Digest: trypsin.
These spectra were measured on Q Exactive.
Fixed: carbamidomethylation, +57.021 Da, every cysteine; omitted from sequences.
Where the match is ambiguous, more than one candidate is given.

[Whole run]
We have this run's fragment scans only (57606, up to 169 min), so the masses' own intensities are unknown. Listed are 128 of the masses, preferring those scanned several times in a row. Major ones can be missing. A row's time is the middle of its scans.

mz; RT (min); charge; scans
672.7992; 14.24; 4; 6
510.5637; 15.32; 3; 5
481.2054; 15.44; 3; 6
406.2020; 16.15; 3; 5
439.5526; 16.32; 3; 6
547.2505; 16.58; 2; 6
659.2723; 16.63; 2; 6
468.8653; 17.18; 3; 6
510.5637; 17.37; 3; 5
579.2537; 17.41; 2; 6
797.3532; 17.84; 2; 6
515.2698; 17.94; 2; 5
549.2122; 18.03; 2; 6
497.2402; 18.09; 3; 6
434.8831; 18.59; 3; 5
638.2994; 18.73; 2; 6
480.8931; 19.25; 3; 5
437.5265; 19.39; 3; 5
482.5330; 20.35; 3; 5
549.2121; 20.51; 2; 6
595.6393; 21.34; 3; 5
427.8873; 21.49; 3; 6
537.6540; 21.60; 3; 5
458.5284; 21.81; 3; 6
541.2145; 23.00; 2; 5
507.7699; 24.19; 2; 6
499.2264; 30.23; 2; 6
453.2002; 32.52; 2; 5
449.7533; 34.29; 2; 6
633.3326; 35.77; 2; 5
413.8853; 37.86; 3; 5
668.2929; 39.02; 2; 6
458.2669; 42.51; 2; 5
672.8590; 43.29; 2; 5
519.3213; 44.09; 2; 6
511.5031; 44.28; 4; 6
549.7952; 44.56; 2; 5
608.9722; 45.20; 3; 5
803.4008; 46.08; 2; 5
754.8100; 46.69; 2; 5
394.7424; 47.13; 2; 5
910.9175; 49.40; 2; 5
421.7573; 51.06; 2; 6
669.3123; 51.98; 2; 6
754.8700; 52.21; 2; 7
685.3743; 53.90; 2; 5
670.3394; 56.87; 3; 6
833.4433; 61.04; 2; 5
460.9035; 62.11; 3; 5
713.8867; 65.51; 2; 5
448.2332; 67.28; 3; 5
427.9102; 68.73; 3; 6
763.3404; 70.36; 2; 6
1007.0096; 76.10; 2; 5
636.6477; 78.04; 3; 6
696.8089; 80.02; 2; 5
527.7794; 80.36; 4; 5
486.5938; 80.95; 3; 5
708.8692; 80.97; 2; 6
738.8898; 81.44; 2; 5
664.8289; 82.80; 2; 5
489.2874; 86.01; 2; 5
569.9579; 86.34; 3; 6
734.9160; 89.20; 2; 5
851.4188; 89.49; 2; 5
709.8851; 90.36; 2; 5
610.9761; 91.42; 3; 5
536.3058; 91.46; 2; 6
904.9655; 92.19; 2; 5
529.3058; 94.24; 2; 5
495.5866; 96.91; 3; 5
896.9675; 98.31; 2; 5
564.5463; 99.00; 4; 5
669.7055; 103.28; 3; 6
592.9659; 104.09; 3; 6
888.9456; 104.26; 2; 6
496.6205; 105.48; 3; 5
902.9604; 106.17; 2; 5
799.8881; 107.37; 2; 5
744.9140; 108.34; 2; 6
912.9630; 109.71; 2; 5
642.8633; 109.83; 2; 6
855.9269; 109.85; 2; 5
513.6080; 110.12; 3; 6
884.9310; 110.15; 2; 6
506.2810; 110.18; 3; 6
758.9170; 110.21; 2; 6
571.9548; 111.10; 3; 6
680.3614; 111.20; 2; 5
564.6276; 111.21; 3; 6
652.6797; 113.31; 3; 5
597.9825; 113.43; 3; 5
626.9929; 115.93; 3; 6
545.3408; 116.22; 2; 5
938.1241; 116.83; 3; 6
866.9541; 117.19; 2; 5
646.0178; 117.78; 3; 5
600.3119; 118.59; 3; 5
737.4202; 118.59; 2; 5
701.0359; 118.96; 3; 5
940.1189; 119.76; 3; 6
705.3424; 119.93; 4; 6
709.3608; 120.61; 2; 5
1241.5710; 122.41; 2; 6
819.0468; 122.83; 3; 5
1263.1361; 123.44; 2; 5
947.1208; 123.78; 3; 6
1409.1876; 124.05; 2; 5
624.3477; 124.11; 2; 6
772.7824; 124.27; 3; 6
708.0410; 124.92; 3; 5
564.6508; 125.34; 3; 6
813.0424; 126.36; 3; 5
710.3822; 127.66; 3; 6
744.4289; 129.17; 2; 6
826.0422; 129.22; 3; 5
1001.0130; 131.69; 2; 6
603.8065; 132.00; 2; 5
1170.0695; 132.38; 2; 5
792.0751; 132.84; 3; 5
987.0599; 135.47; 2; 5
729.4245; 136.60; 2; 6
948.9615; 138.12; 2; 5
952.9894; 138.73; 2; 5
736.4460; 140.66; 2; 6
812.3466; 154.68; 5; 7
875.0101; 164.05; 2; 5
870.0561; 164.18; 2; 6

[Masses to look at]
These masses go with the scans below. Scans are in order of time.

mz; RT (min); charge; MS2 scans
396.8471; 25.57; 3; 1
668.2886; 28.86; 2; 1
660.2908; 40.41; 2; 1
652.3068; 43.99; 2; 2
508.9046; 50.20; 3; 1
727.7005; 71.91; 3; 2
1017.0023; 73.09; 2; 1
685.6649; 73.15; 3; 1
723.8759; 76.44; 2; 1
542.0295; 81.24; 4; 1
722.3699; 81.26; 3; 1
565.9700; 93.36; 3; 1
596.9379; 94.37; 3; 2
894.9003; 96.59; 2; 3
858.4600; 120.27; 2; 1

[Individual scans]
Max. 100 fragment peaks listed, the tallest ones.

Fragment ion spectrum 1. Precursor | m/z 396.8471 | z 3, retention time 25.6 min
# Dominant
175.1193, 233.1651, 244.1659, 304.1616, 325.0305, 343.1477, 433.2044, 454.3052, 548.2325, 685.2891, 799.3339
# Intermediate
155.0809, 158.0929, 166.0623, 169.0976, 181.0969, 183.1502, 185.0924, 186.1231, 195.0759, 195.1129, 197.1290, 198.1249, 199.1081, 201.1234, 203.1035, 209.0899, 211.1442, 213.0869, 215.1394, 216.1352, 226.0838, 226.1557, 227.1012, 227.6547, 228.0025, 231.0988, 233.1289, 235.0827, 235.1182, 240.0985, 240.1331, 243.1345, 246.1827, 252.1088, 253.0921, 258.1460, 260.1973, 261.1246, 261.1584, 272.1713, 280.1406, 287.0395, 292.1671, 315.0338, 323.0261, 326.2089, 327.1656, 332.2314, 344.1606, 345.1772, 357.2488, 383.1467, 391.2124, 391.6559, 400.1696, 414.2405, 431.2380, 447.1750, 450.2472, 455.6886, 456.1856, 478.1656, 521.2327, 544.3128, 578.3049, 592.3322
Peaks accounted for:
y1 +R	175.12
y2 +E	304.16
y3 +E	433.20
y4 +D	548.23
y5 +H	685.29
y5^2+	343.15
y6 +N	799.33
y6^2+	400.17
y8^2+ +IE	521.23
b2 +FI	261.16
y1-17	158.09
y6-17^2+	391.66
y7-18^2+	455.69
a2	233.17
int IE-28	215.14
int IE	243.13
int NH	252.11
int HD	253.09
Candidates, best first: {"FIENHDEER": 0.99}

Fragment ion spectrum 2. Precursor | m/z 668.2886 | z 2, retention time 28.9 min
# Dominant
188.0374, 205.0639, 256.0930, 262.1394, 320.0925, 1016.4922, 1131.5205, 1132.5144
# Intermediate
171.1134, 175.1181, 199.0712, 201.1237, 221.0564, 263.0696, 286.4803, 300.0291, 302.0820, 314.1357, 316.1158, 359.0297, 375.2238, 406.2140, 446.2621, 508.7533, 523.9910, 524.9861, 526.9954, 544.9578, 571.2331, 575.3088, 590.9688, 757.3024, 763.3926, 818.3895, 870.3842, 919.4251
Peaks accounted for: none
Candidates, best first: none found

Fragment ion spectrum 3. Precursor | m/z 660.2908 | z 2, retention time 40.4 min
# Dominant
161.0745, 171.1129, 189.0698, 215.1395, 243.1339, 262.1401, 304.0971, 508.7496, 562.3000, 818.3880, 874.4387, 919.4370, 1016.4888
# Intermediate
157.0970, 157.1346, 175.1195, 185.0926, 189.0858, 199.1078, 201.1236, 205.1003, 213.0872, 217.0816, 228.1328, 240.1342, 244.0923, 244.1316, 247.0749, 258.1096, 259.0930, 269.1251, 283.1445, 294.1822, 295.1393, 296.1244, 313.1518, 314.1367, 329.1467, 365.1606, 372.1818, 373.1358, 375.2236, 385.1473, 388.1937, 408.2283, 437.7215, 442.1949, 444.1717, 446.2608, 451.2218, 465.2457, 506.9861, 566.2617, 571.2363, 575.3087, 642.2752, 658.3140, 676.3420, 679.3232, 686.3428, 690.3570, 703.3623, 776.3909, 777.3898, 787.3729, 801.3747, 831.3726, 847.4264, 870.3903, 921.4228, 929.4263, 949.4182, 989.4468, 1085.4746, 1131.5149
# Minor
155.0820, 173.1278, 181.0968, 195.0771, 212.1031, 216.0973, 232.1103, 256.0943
Peaks accounted for: none
Candidates, best first: not identified

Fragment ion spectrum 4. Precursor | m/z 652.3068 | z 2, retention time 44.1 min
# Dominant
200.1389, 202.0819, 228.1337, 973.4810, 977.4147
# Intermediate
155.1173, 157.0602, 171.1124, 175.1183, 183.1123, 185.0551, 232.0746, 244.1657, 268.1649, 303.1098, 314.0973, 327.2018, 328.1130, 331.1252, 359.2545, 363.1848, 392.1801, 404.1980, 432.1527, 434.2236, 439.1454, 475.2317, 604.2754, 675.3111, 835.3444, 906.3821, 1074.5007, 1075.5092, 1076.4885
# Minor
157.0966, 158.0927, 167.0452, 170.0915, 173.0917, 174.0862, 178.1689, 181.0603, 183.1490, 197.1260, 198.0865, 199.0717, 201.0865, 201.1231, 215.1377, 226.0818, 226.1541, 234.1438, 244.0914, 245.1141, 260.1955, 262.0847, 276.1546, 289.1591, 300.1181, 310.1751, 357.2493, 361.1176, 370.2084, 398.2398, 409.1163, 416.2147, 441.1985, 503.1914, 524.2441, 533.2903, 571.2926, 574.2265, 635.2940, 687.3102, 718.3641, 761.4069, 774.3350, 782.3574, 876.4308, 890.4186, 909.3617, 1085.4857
Peaks accounted for:
y2 +PK	244.17
y3 +C	404.20
y4 +A	475.23
y5 +E	604.28
y6 +A	675.31
y7 +C	835.34
y8 +A	906.38
y9 +A	977.41
y10 +V	1076.49
b2 +NL	228.13
b3 +V	327.20
b4 +A	398.24
y2-18	226.15
b3-17	310.18
a2	200.14
int VA	171.11
int AE-28	173.09
int AE	201.09
int AC	232.07
int AAC	303.11
int CAE	361.12
int ACAE	432.15
Candidates, best first: {"NLVAACAEACPK": 0.99}

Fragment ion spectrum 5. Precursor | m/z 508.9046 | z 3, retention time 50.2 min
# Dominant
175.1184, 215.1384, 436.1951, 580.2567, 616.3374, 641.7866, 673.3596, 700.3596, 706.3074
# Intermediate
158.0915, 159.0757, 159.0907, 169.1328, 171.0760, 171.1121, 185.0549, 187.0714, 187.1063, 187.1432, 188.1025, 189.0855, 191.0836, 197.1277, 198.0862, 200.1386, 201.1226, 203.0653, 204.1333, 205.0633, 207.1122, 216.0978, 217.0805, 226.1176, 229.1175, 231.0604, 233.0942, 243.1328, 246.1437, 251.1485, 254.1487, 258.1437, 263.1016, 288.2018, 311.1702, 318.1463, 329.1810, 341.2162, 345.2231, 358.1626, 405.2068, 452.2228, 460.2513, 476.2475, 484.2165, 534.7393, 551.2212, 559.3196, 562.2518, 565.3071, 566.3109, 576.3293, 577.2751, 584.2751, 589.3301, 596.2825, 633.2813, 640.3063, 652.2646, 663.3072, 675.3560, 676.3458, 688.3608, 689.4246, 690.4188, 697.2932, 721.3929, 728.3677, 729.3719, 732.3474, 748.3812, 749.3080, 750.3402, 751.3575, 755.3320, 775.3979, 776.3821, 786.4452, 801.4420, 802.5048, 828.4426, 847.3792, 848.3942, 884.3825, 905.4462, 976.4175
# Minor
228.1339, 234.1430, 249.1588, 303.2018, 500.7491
Peaks accounted for: none
Candidates, best first: no confident match

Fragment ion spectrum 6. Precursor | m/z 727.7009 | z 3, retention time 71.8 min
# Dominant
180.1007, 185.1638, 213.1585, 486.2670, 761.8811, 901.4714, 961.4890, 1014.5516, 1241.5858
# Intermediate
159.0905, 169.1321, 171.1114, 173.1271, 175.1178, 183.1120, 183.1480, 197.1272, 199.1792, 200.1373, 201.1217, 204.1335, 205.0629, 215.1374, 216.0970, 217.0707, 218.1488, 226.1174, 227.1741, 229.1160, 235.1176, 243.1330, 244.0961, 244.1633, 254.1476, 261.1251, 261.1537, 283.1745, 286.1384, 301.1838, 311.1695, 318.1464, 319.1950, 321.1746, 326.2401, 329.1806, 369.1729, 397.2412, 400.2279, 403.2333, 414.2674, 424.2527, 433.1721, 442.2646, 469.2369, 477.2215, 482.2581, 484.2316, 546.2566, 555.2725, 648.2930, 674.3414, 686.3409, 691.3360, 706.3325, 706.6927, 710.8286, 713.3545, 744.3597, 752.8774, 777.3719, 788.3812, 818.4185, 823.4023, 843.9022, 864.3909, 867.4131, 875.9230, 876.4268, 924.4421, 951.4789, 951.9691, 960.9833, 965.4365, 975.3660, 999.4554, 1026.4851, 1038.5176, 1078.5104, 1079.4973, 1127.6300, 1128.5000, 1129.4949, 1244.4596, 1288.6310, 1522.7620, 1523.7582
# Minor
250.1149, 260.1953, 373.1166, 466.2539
Peaks accounted for:
y2 +AK	218.15
y3 +T	319.20
y4 +Y	482.26
y6 +GF	686.34
y7 +H	823.40
y8 +T	924.44
y12	1288.63
y13^2+ +H	713.35
y14 +P	1522.76
y14^2+	761.88
y15^2+ +L	818.42
y16^2+ +D	875.92
y18^2+ +GL	960.98
b2 +IM[Oxidation]	261.13
b3 +G	318.15
b5 +LD	546.26
y2-18	200.14
y2-17	201.12
y3-18	301.18
y14-18^2+	752.88
y16-17^2+	867.41
y18-18^2+	951.97
b2-64	197.13
b3-64	254.15
int GLD	286.14
int M[Oxidation]GLD	433.17
y18^2+ isotope	961.49
y14 isotope	1523.76
Candidates, best first: {"IM[Oxidation]GLDLPHGGHLTHGFYTAK": 0.99}

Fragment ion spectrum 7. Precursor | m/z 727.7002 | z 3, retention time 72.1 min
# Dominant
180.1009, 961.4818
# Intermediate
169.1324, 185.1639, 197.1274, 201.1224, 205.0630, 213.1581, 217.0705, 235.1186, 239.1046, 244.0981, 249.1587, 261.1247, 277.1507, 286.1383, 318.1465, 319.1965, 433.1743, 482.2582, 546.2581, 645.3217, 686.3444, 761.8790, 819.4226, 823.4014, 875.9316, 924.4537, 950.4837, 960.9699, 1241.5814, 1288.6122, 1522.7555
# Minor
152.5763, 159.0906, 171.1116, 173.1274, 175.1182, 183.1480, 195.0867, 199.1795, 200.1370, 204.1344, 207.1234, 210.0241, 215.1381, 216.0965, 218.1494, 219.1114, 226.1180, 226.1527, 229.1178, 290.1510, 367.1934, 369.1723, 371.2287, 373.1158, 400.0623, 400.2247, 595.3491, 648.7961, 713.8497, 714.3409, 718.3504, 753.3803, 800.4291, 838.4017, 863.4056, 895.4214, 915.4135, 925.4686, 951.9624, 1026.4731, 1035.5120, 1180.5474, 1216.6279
The same precursor as scan 6 and at about the same time. The peaks in common include that scan's y3, y4, y6, y7, y8, y14, y14^2+ and y16^2+.
Peaks accounted for:
y2 +AK	218.15
y3 +T	319.20
y4 +Y	482.26
y6 +GF	686.34
y7 +H	823.40
y8 +T	924.45
y14	1522.76
y14^2+	761.88
y16^2+ +DL	875.93
b2 +IM[Oxidation]	261.12
b3 +G	318.15
b5 +LD	546.26
b9	950.48
y2-18	200.14
y2-17	201.12
b2-64	197.13
a3	290.15
int GLD	286.14
int M[Oxidation]GLD	433.17
Candidates, best first: {"IM[Oxidation]GLDLPHGGHLTHGFYTAK": 0.99}

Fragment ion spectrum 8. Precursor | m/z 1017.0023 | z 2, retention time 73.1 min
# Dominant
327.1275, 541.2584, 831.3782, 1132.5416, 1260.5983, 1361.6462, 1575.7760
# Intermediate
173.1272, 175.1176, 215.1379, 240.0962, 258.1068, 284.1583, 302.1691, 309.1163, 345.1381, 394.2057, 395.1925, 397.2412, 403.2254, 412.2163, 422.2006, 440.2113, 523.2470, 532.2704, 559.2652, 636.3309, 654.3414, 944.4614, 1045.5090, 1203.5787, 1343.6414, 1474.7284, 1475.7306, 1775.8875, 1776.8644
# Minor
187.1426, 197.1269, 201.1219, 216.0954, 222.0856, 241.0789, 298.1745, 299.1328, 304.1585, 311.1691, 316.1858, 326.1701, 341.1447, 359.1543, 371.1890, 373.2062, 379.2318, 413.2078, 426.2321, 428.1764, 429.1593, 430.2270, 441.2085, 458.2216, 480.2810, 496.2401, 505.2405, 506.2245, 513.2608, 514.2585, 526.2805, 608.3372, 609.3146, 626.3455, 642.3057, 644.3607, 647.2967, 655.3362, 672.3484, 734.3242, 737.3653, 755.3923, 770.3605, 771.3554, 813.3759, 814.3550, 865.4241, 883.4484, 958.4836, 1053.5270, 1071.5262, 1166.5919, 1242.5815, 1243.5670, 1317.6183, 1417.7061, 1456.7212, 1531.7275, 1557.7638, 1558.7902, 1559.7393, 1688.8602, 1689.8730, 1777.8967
Peaks accounted for:
y1 +R	175.12
y2 +E	304.16
y3 +V	403.23
y4 +E	532.27
y5 +D	647.30
y6 +S	734.32
y7 +P	831.38
y8 +L	944.46
y9 +T	1045.51
y10 +S	1132.54
y11 +A	1203.58
y12 +G	1260.60
y13 +T	1361.65
y14 +I	1474.73
y15 +T	1575.78
y16 +I	1688.86
y17 +S	1775.89
b2 +EQ	258.11
b3 +S	345.14
b4 +I	458.22
b5 +T	559.27
b6 +I	672.35
y4-18	514.26
y7-18	813.38
y7-17	814.36
y12-18	1242.58
y12-17	1243.57
y13-18	1343.64
y14-18	1456.72
y15-18	1557.76
b2-18	240.10
b2-17	241.08
b3-18	327.13
b4-18	440.21
b5-18	541.26
b6-18	654.34
b7-18	755.39
b9-18	883.45
b11-18	1071.53
a4	430.23
a6	644.36
int SI-28	173.13
int IT-28	187.14
int IT-18	197.13
int SI	201.12
int IT	215.14
int QS	216.10
int SIT-18	284.16
int LPS	298.17
int SIT	302.17
int TIT	316.19
int TITG	373.21
int PSDE	429.16
y14 isotope	1475.73
y16 isotope	1689.87
Candidates, best first: {"EQSITITGASTLPSDEVER": 0.99}

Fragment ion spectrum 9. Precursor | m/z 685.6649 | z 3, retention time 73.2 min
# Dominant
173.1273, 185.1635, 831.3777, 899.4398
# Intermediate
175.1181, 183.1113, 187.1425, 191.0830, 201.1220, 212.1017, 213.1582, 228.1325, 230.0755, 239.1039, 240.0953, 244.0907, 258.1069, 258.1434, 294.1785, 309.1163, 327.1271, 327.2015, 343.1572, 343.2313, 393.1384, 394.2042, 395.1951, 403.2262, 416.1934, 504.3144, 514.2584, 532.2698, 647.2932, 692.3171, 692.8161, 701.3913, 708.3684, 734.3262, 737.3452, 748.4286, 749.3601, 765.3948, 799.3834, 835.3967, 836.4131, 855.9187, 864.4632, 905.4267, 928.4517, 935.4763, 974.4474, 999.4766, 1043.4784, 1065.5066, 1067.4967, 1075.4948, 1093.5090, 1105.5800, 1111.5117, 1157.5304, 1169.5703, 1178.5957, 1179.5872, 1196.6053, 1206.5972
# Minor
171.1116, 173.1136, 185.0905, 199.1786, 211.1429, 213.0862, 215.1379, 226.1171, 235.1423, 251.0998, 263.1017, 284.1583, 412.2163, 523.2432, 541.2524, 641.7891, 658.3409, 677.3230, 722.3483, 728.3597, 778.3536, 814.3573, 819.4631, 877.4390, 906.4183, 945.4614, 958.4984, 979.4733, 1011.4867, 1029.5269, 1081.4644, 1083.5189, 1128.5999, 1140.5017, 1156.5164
Peaks accounted for: none
Candidates, best first: no peptide assigned

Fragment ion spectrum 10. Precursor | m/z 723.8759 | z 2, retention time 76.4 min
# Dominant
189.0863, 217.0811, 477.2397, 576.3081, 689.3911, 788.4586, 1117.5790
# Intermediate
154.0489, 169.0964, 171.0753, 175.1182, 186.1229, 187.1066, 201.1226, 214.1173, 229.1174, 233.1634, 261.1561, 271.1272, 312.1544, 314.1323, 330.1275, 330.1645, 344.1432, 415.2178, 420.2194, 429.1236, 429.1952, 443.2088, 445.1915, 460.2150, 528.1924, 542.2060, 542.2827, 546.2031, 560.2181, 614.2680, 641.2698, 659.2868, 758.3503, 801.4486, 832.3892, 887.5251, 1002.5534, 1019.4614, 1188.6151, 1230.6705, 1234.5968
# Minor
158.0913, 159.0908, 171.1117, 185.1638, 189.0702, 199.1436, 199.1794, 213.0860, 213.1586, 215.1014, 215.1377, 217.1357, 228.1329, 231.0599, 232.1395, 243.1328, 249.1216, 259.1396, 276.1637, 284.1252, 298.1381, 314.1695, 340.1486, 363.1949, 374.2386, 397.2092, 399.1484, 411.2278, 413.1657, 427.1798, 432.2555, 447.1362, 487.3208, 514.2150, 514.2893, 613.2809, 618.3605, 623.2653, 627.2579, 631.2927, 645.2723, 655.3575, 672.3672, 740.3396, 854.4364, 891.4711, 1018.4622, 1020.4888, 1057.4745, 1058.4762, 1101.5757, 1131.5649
Peaks accounted for:
y1 +R	175.12
y2 +T	276.16
y3 +S	363.19
y4 +G	420.22
y5 +G	477.24
y6 +V	576.31
y7 +L	689.39
y8 +V	788.46
y9 +V	887.53
y10 +D	1002.55
y11 +D	1117.58
y12 +I	1230.67
b2 +SE	217.08
b3 +I	330.16
b4 +D	445.19
b5 +D	560.22
b6 +V	659.29
b7 +V	758.35
y1-17	158.09
y2-17	259.14
y5-17	460.22
y7-17	672.37
b3-18	312.15
b4-18	427.18
b5-18	542.21
b6-18	641.27
b7-18	740.34
a2	189.09
a6	631.29
int VL-28	185.16
int DV-28	187.11
int VV	199.14
int ID-28	201.12
int VL	213.16
int VGG	214.12
int DV	215.10
int EI-28	215.14
int ID	229.12
int DD	231.06
int EI	243.13
int DVV	314.17
int DDV	330.13
int IDD	344.14
int DDVV	429.20
int IDDV	443.21
Candidates, best first: {"SEIDDVVLVGGSTR": 0.99}

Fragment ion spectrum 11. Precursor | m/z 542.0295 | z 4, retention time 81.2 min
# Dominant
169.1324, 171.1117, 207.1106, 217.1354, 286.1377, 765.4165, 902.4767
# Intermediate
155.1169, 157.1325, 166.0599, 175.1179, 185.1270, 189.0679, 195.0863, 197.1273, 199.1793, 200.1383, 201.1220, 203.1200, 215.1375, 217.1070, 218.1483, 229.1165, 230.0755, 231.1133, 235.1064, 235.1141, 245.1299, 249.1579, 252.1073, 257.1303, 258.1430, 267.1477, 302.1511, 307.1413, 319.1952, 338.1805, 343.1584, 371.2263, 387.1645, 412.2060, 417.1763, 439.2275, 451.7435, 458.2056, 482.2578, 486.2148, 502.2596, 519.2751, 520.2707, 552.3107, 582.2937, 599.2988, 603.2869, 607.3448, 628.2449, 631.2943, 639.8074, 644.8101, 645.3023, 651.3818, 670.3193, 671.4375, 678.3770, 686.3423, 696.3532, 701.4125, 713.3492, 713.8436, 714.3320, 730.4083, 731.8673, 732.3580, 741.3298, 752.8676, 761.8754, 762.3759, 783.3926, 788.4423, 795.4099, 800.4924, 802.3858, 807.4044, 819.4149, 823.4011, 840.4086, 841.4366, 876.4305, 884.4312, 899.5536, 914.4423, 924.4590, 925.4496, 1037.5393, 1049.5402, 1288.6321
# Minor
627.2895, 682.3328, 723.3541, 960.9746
Relative to scan 7, this peptide measures about 15.99 Da lighter. Recurring here: that scan's y2, y3, y4, y6, y7, y8 and y14^2+. Moved by the same mass: scan 7's b2 to 245.13, b3 to 302.15.
Peaks accounted for:
y2 +AK	218.15
y3 +T	319.20
y4 +Y	482.26
y6 +GF	686.34
y7 +H	823.40
y7^2+	412.21
y8 +T	924.46
y9 +L	1037.54
y9^2+	519.28
y12 +GGH	1288.63
y13^2+ +H	713.35
y14^2+ +P	761.88
y18^2+	960.97
b2 +IM	245.13
b3 +G	302.15
b8^2+	439.23
y2-18	200.14
y2-17	201.12
y14-18^2+	752.87
a2	217.14
int HGG	252.11
int GLD	286.14
int MGLD	417.18
int PHGGH	486.21
int PHGGHL	599.30
y14^2+ isotope	762.38
Candidates, best first: {"IMGLDLPHGGHLTHGFYTAK": 0.99}

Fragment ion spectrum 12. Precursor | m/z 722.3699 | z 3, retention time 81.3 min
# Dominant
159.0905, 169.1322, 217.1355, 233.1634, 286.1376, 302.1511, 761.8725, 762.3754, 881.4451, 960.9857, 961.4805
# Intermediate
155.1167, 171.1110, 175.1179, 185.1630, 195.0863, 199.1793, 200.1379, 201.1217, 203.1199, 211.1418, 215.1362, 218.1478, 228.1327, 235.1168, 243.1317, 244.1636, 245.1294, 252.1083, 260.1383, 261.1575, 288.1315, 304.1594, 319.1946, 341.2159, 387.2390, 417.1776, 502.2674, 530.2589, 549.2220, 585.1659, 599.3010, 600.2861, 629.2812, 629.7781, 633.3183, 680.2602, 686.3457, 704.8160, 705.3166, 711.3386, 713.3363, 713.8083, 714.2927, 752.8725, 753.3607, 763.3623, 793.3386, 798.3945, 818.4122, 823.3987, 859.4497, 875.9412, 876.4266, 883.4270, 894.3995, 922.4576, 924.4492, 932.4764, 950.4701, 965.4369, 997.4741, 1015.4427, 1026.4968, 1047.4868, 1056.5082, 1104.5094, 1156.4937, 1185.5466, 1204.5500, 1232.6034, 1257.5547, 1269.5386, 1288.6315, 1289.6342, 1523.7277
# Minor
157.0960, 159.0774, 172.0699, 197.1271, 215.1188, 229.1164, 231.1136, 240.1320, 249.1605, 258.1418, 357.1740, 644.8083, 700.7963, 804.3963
Same neutral mass as scan 11, at another charge and at about the same time. Recurring here: scan 11's y2, y3, y6, y7, y8, y12, y14^2+ and y18^2+.
Peaks accounted for:
y2 +AK	218.15
y3 +T	319.19
y6 +GFY	686.35
y7 +H	823.40
y8 +T	924.45
y12	1288.63
y14^2+ +PH	761.87
y15^2+ +L	818.41
y17^2+ +LD	932.48
y18^2+ +G	960.99
y19^2+ +M	1026.50
b2 +IM	245.13
b3 +G	302.15
b5 +LD	530.26
y2-18	200.14
y2-17	201.12
y14-18^2+	752.87
y14-17^2+	753.36
b8-18	859.45
a2	217.14
a5	502.27
int HGG	252.11
int GLD	286.14
int MGLD	417.18
int PHGGHL	599.30
y14^2+ isotope	762.38
y18^2+ isotope	961.48
y12 isotope	1289.63
Candidates, best first: {"IMGLDLPHGGHLTHGFYTAK": 0.99}

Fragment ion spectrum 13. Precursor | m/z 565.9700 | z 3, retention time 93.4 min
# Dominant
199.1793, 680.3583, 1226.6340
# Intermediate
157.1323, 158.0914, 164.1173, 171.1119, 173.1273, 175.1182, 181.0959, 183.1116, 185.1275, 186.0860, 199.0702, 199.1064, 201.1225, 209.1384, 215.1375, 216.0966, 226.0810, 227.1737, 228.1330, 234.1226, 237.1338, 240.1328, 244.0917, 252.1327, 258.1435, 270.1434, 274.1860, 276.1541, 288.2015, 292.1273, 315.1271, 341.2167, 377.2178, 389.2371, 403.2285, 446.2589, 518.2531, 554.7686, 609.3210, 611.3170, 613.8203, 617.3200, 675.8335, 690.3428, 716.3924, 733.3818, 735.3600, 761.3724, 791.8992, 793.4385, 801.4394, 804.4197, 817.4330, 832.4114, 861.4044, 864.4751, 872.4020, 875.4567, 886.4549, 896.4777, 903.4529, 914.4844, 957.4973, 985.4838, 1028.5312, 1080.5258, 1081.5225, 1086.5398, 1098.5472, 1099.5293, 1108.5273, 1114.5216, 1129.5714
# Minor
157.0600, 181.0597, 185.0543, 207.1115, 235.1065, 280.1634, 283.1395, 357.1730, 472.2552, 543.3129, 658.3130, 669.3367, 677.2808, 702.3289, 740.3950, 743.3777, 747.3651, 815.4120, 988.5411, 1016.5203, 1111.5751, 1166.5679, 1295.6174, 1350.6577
Peaks accounted for: none
Candidates, best first: no reliable match

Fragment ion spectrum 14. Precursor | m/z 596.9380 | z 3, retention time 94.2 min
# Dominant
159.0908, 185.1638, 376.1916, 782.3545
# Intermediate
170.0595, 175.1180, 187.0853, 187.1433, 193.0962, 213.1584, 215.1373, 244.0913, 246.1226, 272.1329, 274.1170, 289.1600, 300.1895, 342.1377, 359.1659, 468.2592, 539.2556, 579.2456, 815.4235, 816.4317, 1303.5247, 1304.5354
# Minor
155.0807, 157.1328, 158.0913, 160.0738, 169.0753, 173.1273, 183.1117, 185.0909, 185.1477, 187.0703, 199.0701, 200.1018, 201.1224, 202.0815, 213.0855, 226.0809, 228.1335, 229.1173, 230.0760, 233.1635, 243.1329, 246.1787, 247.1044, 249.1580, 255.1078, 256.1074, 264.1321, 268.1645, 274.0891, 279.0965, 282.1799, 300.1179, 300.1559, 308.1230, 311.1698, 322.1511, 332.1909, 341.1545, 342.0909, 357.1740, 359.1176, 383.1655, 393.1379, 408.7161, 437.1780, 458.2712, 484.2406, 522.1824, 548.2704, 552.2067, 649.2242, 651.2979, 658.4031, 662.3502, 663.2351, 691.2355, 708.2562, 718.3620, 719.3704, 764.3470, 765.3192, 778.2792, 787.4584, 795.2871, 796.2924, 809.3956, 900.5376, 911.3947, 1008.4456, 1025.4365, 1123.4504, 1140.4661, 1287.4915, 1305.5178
Peaks accounted for:
y1 +R	175.12
y2 +N	289.16
y3 +S	376.19
y4 +Y	539.26
y6 +WG	782.35
y7 +E	911.39
y8 +N	1025.44
y9 +D	1140.47
y10 +Y	1303.52
b2 +LV	213.16
b3 +S	300.19
y1-17	158.09
y2-17	272.13
y3-17	359.17
y5-17	579.25
y6-17	765.32
y6-17^2+	383.17
b3-18	282.18
b4-18	468.26
a2	185.16
int SN	202.08
int NE-18	226.08
int DN	230.08
int NE	244.09
int SW-28	246.12
int SW-18	256.11
int SW	274.12
int YD	279.10
int GYS	308.12
int DNE	359.12
int YDN	393.14
int SWY	437.18
int YDNE	522.18
int SWYD	552.21
imm. W	159.09
y10 isotope	1304.54
Candidates, best first: {"LVSWYDNEWGYSNR": 0.99}

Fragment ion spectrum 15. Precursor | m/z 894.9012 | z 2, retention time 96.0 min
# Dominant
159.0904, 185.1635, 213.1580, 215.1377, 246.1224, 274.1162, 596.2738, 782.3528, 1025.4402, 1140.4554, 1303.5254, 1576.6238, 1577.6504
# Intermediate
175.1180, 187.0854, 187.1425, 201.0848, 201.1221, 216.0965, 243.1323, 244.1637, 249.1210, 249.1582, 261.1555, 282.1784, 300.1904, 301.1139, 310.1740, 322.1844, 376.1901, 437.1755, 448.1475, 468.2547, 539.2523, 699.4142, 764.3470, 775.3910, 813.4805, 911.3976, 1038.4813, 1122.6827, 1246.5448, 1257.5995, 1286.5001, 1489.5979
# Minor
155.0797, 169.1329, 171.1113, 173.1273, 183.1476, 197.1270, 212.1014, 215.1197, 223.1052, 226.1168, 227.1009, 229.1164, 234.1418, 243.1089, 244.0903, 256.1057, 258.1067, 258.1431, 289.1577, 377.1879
Same neutral mass as scan 14, at another charge, but 2 min later. The peaks in common include scan 14's y2, y3, y4, y6, y7, y8, y9 and y10.
Peaks accounted for:
y1 +R	175.12
y2 +N	289.16
y3 +S	376.19
y4 +Y	539.25
y5 +G	596.27
y6 +W	782.35
y7 +E	911.40
y8 +N	1025.44
y9 +D	1140.46
y10 +Y	1303.53
y11 +W	1489.60
y12 +S	1576.62
b2 +LV	213.16
b3 +S	300.19
b6 +WYD	764.35
y10-17	1286.50
b3-18	282.18
b4-18	468.25
a2	185.16
int NE-28	216.10
int NE	244.09
int SW-28	246.12
int SW-18	256.11
int SW	274.12
int SWY	437.18
imm. W	159.09
Candidates, best first: {"LVSWYDNEWGYSNR": 0.99}

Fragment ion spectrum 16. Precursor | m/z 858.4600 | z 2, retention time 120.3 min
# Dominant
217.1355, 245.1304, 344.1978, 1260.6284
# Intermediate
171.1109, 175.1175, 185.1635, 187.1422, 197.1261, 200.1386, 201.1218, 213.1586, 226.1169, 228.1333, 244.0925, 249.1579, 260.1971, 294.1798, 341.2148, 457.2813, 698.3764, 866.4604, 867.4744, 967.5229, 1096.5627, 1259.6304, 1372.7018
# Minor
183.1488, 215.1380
Peaks accounted for:
y2 +FK	294.18
y6	698.38
y8 +PA	866.46
y9 +T	967.52
y10 +E	1096.56
y11 +Y	1259.63
y12 +L	1372.70
b2 +ML	245.13
b3 +V	344.20
b4 +L	457.28
a2	217.14
int LV-28	185.16
int LV	213.16
int PAG	226.12
y11 isotope	1260.63
Candidates, best first: {"MLVLYETPAGYALFK": 0.99}

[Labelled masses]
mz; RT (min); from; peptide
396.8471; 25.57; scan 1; FIENHDEER
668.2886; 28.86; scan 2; unknown
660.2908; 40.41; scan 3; unknown
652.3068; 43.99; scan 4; NLVAACAEACPK
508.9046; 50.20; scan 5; unknown
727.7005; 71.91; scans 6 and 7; IM[Oxidation]GLDLPHGGHLTHGFYTAK
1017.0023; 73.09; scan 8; EQSITITGASTLPSDEVER
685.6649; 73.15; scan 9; unknown
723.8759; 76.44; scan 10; SEIDDVVLVGGSTR
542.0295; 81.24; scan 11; IMGLDLPHGGHLTHGFYTAK
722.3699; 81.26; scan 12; IMGLDLPHGGHLTHGFYTAK
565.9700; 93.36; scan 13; unknown
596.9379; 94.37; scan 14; LVSWYDNEWGYSNR
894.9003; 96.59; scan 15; LVSWYDNEWGYSNR
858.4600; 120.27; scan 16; MLVLYETPAGYALFK